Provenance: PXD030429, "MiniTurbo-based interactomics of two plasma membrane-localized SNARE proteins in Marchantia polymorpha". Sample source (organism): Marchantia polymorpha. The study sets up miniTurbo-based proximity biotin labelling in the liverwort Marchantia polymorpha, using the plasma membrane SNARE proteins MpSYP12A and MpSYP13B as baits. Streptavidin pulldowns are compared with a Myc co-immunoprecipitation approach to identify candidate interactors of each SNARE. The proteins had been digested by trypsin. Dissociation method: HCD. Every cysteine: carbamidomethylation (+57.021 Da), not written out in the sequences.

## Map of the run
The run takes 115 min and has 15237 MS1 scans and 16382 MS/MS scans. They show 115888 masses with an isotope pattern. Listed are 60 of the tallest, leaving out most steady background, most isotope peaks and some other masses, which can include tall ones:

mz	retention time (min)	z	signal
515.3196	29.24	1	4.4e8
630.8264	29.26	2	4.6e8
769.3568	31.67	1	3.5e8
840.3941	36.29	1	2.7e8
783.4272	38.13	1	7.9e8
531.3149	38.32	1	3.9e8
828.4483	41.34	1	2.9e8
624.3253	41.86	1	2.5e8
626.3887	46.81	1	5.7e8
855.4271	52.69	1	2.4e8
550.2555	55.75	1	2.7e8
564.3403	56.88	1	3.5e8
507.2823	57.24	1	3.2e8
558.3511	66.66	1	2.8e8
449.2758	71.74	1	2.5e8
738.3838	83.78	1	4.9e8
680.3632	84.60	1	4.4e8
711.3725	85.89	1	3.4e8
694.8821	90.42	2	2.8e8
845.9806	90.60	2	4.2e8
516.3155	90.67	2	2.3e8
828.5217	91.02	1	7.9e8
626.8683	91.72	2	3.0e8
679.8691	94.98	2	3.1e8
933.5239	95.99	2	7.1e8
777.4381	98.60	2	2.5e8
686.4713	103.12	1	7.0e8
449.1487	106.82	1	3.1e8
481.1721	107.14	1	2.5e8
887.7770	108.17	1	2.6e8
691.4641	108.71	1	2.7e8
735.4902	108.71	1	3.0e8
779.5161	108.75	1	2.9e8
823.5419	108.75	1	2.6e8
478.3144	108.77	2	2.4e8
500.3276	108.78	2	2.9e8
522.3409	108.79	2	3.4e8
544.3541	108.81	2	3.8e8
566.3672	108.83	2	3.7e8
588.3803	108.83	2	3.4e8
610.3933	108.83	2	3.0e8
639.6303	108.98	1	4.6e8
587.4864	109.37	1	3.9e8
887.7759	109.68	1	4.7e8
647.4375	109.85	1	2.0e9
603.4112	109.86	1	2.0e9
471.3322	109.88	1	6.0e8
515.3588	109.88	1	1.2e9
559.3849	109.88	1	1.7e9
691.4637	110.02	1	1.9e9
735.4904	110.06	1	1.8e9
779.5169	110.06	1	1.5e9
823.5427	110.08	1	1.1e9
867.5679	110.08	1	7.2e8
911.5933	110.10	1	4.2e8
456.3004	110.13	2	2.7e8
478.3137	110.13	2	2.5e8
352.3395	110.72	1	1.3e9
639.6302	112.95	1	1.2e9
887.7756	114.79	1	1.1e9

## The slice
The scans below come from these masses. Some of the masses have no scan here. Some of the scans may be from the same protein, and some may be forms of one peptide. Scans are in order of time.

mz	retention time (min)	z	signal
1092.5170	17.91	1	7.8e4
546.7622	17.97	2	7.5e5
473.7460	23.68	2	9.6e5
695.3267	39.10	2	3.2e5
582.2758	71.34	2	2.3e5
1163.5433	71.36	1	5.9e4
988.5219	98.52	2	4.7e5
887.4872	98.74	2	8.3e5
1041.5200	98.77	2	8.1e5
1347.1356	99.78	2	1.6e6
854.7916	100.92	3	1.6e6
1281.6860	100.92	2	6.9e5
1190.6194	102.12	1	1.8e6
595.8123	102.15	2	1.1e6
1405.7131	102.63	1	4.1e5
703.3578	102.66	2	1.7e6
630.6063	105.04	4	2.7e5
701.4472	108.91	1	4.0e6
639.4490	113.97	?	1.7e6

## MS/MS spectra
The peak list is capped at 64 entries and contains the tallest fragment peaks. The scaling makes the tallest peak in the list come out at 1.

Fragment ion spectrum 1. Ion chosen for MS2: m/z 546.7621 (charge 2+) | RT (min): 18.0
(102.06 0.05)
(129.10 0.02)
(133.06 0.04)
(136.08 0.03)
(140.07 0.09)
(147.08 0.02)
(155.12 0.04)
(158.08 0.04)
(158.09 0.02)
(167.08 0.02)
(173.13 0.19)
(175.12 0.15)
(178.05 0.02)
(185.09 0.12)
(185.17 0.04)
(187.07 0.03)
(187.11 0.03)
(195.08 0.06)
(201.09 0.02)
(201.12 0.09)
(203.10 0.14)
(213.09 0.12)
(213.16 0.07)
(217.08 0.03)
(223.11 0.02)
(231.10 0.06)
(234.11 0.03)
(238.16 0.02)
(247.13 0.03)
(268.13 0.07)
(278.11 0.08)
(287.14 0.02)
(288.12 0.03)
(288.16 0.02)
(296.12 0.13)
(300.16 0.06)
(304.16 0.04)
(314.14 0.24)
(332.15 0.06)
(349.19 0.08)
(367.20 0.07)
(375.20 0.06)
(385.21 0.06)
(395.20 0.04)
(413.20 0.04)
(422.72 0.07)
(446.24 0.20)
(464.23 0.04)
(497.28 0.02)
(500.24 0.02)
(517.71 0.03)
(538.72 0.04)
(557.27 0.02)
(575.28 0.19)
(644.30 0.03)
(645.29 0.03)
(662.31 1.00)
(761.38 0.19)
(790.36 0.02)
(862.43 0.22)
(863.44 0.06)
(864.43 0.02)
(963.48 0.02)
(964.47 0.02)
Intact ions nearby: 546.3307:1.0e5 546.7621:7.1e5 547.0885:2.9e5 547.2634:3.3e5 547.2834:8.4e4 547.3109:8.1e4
Leading candidate: ETTVSEAAER
Certainty: 99%
Alternatives: none
From: Kinesin motor domain-containing protein (AXG93_4413s1040, A0A176W369)
Peak assignments:
102.06 → a_1
158.09 → y_1-NH3
173.13 → internal-TV-CO
175.12 → y_1
187.11 → internal-VS
201.09 → internal-EA
201.12 → internal-TV
203.10 → a_2
213.09 → b_2-H2O
217.08 → internal-SE
231.10 → b_2
287.14 → y_2-NH3
288.12 → internal-SEA
288.16 → internal-TVS
304.16 → y_2
314.14 → b_3-H2O
332.15 → b_3
375.20 → y_3
413.20 → b_4-H2O
422.72 → y_8-H2O++
446.24 → y_4
500.24 → b_5-H2O
557.27 → y_5-H2O
575.28 → y_5
644.30 → y_6-H2O
645.29 → y_6-NH3
662.31 → y_6
761.38 → y_7
862.43 → y_8
963.48 → y_9

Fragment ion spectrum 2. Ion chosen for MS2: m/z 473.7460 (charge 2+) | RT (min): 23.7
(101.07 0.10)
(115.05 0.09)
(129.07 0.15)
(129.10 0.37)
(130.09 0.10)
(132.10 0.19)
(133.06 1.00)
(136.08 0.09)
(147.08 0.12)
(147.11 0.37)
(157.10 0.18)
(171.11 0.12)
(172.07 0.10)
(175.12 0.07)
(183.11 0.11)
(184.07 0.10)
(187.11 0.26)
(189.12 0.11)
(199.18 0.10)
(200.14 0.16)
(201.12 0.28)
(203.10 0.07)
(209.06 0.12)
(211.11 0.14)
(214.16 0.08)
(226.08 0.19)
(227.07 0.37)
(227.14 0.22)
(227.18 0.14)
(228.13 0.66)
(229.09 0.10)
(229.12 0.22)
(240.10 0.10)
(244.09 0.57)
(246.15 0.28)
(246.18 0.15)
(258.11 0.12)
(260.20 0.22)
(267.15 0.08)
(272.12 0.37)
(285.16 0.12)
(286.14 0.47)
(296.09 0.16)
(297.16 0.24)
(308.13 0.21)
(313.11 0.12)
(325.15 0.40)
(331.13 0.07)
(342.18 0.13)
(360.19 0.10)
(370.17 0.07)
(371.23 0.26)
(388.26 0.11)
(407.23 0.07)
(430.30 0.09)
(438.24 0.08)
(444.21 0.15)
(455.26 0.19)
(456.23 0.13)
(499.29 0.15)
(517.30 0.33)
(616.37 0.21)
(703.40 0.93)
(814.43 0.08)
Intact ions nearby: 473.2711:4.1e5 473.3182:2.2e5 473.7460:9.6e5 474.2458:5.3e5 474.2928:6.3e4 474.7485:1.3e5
Leading candidate: DQSVEQLK
Certainty: 99%
Alternatives: none
From: Kinesin motor domain-containing protein (AXG93_4413s1040, A0A176W369)
Peak assignments:
101.07 → imm Q
129.10 → y_1-H2O
130.09 → y_1-NH3
147.11 → y_1
226.08 → b_2-H2O
227.07 → b_2-NH3
244.09 → b_2
260.20 → y_2
313.11 → b_3-H2O
331.13 → b_3
371.23 → y_3-NH3
388.26 → y_3
407.23 → y_7-H2O++
444.21 → internal-QSVE
499.29 → y_4-H2O
517.30 → y_4
616.37 → y_5
703.40 → y_6
814.43 → y_7-NH3

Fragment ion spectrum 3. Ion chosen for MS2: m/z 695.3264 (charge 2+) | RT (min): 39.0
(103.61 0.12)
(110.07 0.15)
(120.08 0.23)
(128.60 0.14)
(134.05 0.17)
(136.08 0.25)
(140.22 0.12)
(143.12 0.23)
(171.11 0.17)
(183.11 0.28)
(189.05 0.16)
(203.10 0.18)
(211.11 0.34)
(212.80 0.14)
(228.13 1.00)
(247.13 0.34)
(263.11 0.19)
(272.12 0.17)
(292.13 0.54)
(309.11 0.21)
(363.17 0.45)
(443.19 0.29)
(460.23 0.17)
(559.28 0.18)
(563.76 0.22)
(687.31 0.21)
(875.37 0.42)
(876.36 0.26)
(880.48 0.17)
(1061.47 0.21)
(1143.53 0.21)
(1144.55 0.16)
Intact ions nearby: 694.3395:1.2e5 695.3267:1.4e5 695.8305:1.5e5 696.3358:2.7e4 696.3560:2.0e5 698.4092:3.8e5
Leading candidate: LNTSVSTHSSELD
Certainty: 99%
Alternatives: none
From: Kinesin motor domain-containing protein (AXG93_4413s1040, A0A176W369)
Peak assignments:
110.07 → imm H
134.05 → y_1
211.11 → b_2-NH3
228.13 → b_2
247.13 → y_2
563.76 → b_11-NH3++
687.31 → y_6
875.37 → y_8
1061.47 → y_10
1143.53 → b_11

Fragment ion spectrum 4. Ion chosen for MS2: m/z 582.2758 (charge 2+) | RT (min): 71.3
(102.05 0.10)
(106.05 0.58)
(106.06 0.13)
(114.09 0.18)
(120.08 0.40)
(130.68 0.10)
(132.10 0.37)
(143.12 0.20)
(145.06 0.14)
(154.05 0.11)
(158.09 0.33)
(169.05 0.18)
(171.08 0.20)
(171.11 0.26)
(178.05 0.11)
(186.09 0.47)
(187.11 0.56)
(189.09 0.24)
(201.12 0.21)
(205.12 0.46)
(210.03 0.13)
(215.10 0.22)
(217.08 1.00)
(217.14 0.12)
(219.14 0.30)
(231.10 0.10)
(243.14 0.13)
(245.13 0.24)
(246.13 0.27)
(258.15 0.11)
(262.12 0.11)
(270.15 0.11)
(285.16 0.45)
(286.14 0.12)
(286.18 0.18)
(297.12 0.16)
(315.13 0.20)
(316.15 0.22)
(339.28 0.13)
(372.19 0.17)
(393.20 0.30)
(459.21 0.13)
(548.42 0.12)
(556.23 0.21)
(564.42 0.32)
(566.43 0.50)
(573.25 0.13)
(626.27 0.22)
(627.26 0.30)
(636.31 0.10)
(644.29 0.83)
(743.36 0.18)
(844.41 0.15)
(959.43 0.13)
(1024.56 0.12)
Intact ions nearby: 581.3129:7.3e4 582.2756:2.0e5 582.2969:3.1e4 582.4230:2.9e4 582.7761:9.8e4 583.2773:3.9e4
Leading candidate: SELENAVTDVS
Certainty: 99%
Alternatives: none
From: Kinesin motor domain-containing protein (AXG93_4413s1040, A0A176W369)
Peak assignments:
102.05 → imm E
106.05 → y_1
187.11 → y_2-H2O
189.09 → a_2
205.12 → y_2
217.08 → b_2
285.16 → internal-NAV
315.13 → internal-ENA
316.15 → internal-VTD
459.21 → b_4
556.23 → b_5-NH3
573.25 → b_5
626.27 → b_6-H2O
627.26 → b_6-NH3
644.29 → b_6
743.36 → b_7
844.41 → b_8
959.43 → b_9

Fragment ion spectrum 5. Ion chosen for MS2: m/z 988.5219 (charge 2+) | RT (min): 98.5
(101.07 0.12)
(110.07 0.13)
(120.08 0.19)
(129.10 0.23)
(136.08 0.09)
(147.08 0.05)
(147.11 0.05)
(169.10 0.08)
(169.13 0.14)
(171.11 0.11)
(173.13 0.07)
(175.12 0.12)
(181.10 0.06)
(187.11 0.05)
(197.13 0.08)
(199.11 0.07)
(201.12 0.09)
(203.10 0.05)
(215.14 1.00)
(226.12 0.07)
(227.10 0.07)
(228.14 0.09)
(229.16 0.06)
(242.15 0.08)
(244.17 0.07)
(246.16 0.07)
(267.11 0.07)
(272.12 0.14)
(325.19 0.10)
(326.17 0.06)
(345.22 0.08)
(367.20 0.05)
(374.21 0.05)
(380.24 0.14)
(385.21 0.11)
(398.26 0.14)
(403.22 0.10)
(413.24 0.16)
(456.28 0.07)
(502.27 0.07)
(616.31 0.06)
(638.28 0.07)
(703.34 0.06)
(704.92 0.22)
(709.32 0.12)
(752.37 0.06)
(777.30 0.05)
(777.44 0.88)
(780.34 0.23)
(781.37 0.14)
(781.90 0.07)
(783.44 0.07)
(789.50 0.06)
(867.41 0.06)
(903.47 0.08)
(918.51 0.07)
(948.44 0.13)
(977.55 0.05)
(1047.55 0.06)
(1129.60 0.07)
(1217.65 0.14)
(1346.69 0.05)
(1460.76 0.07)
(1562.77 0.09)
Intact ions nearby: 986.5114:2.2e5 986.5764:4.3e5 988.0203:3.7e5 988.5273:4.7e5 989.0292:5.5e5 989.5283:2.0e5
Leading candidate: TTSLINEGLEANQFLVAR
Certainty: 99%
Alternatives: none
From: Kinesin motor domain-containing protein (AXG93_4413s1040, A0A176W369)
Peak assignments:
101.07 → imm Q
120.08 → imm F
175.12 → y_1
203.10 → b_2
246.16 → y_2
272.12 → b_3-H2O
345.22 → y_3
385.21 → b_4-H2O
403.22 → b_4
918.51 → y_8
1047.55 → y_9
1129.60 → b_11
1217.65 → y_11
1346.69 → y_12
1460.76 → y_13

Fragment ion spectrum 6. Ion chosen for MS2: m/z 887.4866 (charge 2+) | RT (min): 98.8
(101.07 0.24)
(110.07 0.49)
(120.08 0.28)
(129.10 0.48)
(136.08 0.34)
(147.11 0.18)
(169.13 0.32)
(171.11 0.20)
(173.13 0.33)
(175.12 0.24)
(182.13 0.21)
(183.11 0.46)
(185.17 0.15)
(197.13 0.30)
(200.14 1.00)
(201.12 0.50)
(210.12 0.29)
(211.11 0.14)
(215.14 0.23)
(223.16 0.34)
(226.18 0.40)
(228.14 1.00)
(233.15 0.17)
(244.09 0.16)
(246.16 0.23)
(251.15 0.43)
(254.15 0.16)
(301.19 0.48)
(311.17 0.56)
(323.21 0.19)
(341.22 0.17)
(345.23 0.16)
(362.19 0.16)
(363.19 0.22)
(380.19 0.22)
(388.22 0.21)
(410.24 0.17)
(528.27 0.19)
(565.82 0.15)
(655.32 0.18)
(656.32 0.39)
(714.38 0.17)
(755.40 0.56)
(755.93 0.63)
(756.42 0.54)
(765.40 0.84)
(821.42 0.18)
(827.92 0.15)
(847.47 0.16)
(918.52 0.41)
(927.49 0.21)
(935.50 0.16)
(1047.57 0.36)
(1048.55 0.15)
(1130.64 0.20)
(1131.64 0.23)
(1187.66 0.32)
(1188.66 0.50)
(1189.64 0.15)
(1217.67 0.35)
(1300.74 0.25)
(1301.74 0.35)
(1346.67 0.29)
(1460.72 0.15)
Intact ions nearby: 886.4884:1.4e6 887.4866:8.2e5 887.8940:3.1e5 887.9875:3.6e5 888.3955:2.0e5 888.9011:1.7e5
Relative to scan 5, the neutral mass is about 202.07 Da lighter. Shared peaks include that scan's y_1, y_2, y_3, y_8, y_9 and y_11.
Leading candidate: SLINEGLEANQFLVAR
Certainty: 90%
Alternatives: none
From: Kinesin motor domain-containing protein (AXG93_4413s1040, A0A176W369)
Peak assignments:
101.07 → imm Q
120.08 → imm F
173.13 → a_2
175.12 → y_1
183.11 → b_2-H2O
201.12 → b_2
246.16 → y_2
345.23 → y_3
410.24 → b_4-H2O
847.47 → y_7
918.52 → y_8
927.49 → b_9
1047.57 → y_9
1217.67 → y_11

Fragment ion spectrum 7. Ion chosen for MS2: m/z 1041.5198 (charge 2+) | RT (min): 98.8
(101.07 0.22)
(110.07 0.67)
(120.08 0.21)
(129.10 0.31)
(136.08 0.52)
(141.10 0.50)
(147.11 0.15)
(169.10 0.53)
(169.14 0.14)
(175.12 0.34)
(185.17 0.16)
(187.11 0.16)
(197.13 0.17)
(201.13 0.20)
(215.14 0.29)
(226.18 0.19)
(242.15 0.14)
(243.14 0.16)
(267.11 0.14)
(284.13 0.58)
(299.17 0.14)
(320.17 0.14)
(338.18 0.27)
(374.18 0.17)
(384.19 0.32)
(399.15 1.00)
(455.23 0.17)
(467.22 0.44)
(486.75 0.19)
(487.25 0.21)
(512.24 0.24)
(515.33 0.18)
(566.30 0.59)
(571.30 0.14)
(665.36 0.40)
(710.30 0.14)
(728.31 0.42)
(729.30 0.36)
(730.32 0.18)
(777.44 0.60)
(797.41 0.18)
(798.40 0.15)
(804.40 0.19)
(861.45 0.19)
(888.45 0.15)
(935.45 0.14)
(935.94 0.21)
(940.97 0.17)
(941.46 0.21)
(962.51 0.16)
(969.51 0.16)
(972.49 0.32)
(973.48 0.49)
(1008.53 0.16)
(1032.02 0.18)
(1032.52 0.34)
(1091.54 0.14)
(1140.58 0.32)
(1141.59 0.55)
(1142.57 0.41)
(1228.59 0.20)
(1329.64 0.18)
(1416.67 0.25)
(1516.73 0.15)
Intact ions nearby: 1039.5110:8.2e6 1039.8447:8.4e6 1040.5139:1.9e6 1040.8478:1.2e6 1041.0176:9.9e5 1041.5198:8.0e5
Leading candidate: SLHEVVSTHETGSSDVLQR as its M+1 isotope
Certainty: 99%
Alternatives: none
From: Kinesin motor domain-containing protein (AXG93_4413s1040, A0A176W369)
Peak assignments:
101.07 → imm Q
110.07 → imm H
175.12 → y_1
201.13 → b_2
320.17 → b_3-H2O
338.18 → b_3
467.22 → b_4
486.75 → b_9-H2O++
487.25 → b_9-H2O++ 13C
515.33 → y_4
566.30 → b_5
665.36 → b_6
861.45 → y_8
940.97 → y_17++
941.46 → y_17++ 13C
962.51 → y_9
972.49 → b_9-H2O
973.48 → b_9-H2O 13C
1032.02 → precursor-H2O++
1032.52 → precursor-NH3++
1091.54 → y_10
1228.59 → y_11
1329.64 → y_12
1416.67 → y_13

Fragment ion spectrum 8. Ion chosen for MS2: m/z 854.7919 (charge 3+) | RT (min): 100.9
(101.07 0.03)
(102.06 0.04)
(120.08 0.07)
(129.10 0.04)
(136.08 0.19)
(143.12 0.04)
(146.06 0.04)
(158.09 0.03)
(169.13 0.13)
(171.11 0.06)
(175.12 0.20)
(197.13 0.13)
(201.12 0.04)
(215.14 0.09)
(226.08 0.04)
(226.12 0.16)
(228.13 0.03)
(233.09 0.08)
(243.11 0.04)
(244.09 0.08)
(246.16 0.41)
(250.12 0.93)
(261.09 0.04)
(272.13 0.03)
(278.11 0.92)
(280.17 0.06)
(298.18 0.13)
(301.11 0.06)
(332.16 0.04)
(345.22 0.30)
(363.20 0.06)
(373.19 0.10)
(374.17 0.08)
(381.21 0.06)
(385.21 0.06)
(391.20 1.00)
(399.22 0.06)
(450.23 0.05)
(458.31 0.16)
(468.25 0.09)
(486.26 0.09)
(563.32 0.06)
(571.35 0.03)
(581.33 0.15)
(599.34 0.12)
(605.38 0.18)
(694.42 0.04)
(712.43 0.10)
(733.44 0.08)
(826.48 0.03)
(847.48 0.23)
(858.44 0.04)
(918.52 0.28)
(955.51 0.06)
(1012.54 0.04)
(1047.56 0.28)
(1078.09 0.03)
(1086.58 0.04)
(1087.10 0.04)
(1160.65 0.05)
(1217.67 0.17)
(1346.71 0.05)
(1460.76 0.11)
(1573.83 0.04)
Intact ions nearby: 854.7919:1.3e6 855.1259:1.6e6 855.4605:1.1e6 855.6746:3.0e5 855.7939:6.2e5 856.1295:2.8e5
Compared with scan 5, this peptide measures about 586.32 Da heavier. Recurring here: scan 5's y_1, y_2, y_3, y_8, y_9, y_11, y_12 and y_13.
Leading candidate: NYIPVTTSLINEGLEANQFLVAR
Certainty: 99%
Alternatives: none
From: Kinesin motor domain-containing protein (AXG93_4413s1040, A0A176W369)
Peak assignments:
101.07 → imm Q
102.06 → imm E
120.08 → imm F
136.08 → imm Y
143.12 → internal-GL-CO
158.09 → y_1-NH3
169.13 → internal-PV-CO
171.11 → internal-GL
175.12 → y_1
197.13 → internal-PV
201.12 → internal-VT
226.08 → internal-NE-H2O
228.13 → internal-IN
243.11 → internal-NQ
244.09 → internal-NE
246.16 → y_2
250.12 → a_2
261.09 → b_2-NH3
278.11 → b_2
280.17 → internal-PVT-H2O
298.18 → internal-PVT
301.11 → internal-NEG
345.22 → y_3
363.20 → a_3
373.19 → b_3-H2O
374.17 → b_3-NH3
391.20 → b_3
399.22 → internal-PVTT
458.31 → y_4
486.26 → internal-PVTTS
599.34 → internal-PVTTSL
605.38 → y_5
733.44 → y_6
847.48 → y_7
858.44 → b_8-H2O
918.52 → y_8
1047.56 → y_9
1160.65 → y_10
1217.67 → y_11
1346.71 → y_12
1460.76 → y_13
1573.83 → y_14

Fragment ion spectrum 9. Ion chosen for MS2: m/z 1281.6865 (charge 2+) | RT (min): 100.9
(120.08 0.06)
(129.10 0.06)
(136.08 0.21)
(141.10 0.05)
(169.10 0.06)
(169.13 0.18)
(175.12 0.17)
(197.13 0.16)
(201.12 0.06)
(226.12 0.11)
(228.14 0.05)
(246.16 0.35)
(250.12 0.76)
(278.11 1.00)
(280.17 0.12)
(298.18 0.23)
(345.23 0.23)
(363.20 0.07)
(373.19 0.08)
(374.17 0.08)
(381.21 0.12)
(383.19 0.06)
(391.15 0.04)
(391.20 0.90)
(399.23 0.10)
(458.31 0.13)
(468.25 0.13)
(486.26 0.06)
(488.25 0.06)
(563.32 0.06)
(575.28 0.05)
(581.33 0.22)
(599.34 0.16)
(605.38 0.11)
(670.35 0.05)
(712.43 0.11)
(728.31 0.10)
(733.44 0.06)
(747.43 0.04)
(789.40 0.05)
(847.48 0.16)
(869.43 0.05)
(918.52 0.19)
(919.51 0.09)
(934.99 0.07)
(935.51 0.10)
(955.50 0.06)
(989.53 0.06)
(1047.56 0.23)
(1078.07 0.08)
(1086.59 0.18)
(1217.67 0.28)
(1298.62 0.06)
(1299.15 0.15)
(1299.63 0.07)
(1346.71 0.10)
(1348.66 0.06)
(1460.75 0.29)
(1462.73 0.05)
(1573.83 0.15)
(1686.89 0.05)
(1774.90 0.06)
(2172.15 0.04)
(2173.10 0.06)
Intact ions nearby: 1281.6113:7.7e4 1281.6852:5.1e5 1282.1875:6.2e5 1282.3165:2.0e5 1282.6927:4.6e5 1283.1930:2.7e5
Same neutral mass as scan 8, at another charge and at about the same time. The peaks in common include scan 8's y_6, y_7, y_8, y_9, y_11, y_12, y_13 and y_14.
Leading candidate: NYIPVTTSLINEGLEANQFLVAR
Certainty: 99%
Alternatives: none
From: Kinesin motor domain-containing protein (AXG93_4413s1040, A0A176W369)
Peak assignments:
120.08 → imm F
136.08 → imm Y
169.13 → internal-PV-CO
175.12 → y_1
197.13 → internal-PV
201.12 → internal-VT
228.14 → internal-IN
246.16 → y_2
250.12 → a_2
278.11 → b_2
280.17 → internal-PVT-H2O
298.18 → internal-PVT
345.23 → y_3
363.20 → a_3
373.19 → b_3-H2O
374.17 → b_3-NH3
391.20 → b_3
399.23 → internal-PVTT
458.31 → y_4
486.26 → internal-PVTTS
488.25 → b_4
599.34 → internal-PVTTSL
605.38 → y_5
670.35 → b_6-H2O
733.44 → y_6
847.48 → y_7
918.52 → y_8
989.53 → b_9
1047.56 → y_9
1078.07 → y_20-NH3++
1086.59 → y_20++
1217.67 → y_11
1346.71 → y_12
1460.75 → y_13
1573.83 → y_14
2172.15 → y_20

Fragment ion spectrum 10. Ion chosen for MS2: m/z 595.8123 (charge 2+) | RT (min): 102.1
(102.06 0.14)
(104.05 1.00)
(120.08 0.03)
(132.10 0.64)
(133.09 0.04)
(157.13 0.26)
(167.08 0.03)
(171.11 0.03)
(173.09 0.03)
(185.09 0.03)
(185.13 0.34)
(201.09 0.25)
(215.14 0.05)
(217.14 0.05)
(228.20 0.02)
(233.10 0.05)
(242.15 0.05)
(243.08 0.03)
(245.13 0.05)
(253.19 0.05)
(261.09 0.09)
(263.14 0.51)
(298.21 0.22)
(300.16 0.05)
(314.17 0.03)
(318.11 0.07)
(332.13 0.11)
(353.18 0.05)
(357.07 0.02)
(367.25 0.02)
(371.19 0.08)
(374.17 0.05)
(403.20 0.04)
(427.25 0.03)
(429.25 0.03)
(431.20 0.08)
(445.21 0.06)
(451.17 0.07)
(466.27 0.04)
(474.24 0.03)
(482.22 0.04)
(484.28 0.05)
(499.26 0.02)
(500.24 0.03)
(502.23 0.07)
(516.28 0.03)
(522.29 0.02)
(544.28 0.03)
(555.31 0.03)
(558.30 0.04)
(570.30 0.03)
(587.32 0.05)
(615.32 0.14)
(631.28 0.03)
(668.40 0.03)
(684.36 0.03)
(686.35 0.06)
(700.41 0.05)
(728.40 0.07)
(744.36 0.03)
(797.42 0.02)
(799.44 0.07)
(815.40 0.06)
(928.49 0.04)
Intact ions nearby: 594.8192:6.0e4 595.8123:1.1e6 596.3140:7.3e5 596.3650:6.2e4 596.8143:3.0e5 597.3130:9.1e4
Leading candidate: ALLMEGIAEML
Certainty: 99%
Alternatives: none
From: Kinesin motor domain-containing protein (AXG93_4413s1040, A0A176W369)
Peak assignments:
102.06 → imm E
104.05 → imm M
132.10 → y_1
157.13 → a_2
171.11 → internal-GI
173.09 → internal-AE-CO
185.13 → b_2
201.09 → internal-AE
233.10 → internal-ME-CO
242.15 → internal-GIA
243.08 → internal-ME-H2O
245.13 → y_2-H2O
261.09 → internal-ME
263.14 → y_2
298.21 → b_3
300.16 → internal-EGI
314.17 → internal-IAE
318.11 → internal-MEG
332.13 → internal-AEM
371.19 → internal-EGIA
374.17 → y_3-H2O
429.25 → b_4
431.20 → internal-LMEG
445.21 → y_4-H2O
558.30 → b_5
587.32 → a_6
615.32 → b_6
700.41 → a_7
728.40 → b_7
744.36 → y_7-H2O
799.44 → b_8
928.49 → b_9

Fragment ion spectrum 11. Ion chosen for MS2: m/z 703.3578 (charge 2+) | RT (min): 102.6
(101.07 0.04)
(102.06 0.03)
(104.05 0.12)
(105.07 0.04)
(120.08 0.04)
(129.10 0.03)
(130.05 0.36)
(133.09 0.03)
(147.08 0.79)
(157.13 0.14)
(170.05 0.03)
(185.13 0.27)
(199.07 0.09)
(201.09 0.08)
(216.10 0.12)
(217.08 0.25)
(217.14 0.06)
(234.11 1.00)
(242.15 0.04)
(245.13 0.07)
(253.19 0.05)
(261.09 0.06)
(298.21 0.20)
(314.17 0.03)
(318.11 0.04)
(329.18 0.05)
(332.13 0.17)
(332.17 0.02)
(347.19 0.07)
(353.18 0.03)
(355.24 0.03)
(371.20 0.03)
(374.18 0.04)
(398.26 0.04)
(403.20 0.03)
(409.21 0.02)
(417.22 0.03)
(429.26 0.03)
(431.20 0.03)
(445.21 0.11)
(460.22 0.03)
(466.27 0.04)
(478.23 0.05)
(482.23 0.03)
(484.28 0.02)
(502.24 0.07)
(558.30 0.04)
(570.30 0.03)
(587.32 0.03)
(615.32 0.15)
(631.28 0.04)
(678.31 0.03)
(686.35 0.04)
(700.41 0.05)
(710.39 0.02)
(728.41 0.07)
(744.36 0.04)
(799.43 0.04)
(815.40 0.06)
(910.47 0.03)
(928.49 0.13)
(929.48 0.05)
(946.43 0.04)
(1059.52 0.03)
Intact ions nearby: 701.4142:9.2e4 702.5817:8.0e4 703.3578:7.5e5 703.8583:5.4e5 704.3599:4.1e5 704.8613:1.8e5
Against scan 10, the neutral mass is about 215.09 Da heavier. Shared peaks include that scan's b_2, b_3, b_4, b_5, b_6, b_7, b_8 and b_9. Shifted by that mass: that scan's y_1 to 347.19 (y_3 here), y_2 to 478.23 (y_4 here).
Leading candidate: ALLMEGIAEMLSQ
Certainty: 99%
Alternatives: none
From: Kinesin motor domain-containing protein (AXG93_4413s1040, A0A176W369)
Peak assignments:
101.07 → imm Q
102.06 → imm E
104.05 → imm M
130.05 → y_1-NH3
147.08 → y_1
157.13 → a_2
185.13 → b_2
201.09 → internal-AE
216.10 → y_2-H2O
217.08 → y_2-NH3
217.14 → internal-LM-CO
234.11 → y_2
242.15 → internal-GIA
245.13 → internal-LM
261.09 → internal-ME
298.21 → b_3
314.17 → internal-IAE
318.11 → internal-MEG
329.18 → y_3-H2O
332.13 → internal-AEM
332.17 → internal-MLS
347.19 → y_3
371.20 → internal-EGIA
374.18 → internal-LME
429.26 → b_4
431.20 → internal-LMEG
445.21 → internal-IAEM
460.22 → y_4-H2O
478.23 → y_4
558.30 → b_5
587.32 → a_6
615.32 → b_6
678.31 → y_6
700.41 → a_7
710.39 → b_7-H2O
728.41 → b_7
799.43 → b_8
910.47 → b_9-H2O
928.49 → b_9
1059.52 → b_10

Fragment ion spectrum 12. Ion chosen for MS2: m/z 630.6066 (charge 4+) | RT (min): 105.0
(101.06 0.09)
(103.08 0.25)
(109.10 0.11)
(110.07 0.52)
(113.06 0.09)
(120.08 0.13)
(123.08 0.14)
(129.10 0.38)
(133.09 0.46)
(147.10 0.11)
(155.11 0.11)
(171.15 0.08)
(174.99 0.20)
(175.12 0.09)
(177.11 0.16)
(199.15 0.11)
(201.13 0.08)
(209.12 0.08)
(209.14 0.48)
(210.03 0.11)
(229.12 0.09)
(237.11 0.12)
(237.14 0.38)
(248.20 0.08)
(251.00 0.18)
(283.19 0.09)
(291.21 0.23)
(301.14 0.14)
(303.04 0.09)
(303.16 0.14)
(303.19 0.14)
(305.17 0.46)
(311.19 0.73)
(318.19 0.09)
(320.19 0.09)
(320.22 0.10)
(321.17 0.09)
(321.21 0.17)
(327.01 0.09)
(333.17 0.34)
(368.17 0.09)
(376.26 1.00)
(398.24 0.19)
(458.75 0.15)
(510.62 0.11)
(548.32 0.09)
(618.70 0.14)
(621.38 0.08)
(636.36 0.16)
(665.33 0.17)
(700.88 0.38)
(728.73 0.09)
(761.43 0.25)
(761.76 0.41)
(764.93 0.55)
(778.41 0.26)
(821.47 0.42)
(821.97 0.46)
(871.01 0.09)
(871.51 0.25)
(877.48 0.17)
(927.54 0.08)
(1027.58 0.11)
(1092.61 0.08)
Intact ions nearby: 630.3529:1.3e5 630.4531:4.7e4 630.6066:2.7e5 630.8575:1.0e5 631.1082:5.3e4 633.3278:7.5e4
Leading candidate: HVVEAELVLKELLESLREQQR as its M+1 isotope
Certainty: 99%
Alternatives: none
From: Kinesin motor domain-containing protein (AXG93_4413s1040, A0A176W369)
Peak assignments:
110.07 → imm H
175.12 → y_1
209.14 → a_2
237.14 → b_2
318.19 → b_3-H2O
333.17 → b_6++
458.75 → y_7++
618.70 → y_15+++
636.36 → y_10++
665.33 → b_6
700.88 → y_11++
761.43 → y_19+++
761.76 → y_19+++ 13C
764.93 → y_12++
778.41 → b_7
821.47 → y_13++
821.97 → y_13++ 13C
871.01 → y_14++
871.51 → y_14++ 13C
877.48 → b_8
927.54 → y_15++
1027.58 → y_17++

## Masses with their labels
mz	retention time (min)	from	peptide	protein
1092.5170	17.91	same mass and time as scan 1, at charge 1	ETTVSEAAER	Kinesin motor domain-containing protein (A0A176W369)
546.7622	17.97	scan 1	ETTVSEAAER	Kinesin motor domain-containing protein (A0A176W369)
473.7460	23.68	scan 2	DQSVEQLK	Kinesin motor domain-containing protein (A0A176W369)
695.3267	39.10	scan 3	LNTSVSTHSSELD	Kinesin motor domain-containing protein (A0A176W369)
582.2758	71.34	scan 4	SELENAVTDVS	Kinesin motor domain-containing protein (A0A176W369)
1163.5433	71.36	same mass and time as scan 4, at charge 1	SELENAVTDVS	Kinesin motor domain-containing protein (A0A176W369)
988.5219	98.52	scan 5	TTSLINEGLEANQFLVAR	Kinesin motor domain-containing protein (A0A176W369)
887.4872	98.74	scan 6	SLINEGLEANQFLVAR	Kinesin motor domain-containing protein (A0A176W369)
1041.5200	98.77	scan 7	SLHEVVSTHETGSSDVLQR as its M+1 isotope	Kinesin motor domain-containing protein (A0A176W369)
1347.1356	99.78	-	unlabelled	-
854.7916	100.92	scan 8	NYIPVTTSLINEGLEANQFLVAR	Kinesin motor domain-containing protein (A0A176W369)
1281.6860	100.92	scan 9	NYIPVTTSLINEGLEANQFLVAR	Kinesin motor domain-containing protein (A0A176W369)
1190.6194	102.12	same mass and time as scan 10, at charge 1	ALLMEGIAEML	Kinesin motor domain-containing protein (A0A176W369)
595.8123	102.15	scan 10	ALLMEGIAEML	Kinesin motor domain-containing protein (A0A176W369)
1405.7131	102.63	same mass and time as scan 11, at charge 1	ALLMEGIAEMLSQ	Kinesin motor domain-containing protein (A0A176W369)
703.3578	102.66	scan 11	ALLMEGIAEMLSQ	Kinesin motor domain-containing protein (A0A176W369)
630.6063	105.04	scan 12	HVVEAELVLKELLESLREQQR as its M+1 isotope	Kinesin motor domain-containing protein (A0A176W369)
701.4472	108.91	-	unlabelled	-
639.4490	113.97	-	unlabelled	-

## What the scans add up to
- Scans 1, 2, 3, 4, 5, 6, 7, 8, 9, 10, 11 and 12: 11 peptides of Kinesin motor domain-containing protein (AXG93_4413s1040, A0A176W369). These scans cover residues 506-516, 580-587, 603-634, 640-660, 732-744, 762-771 and 845-867 of its 1016 residues.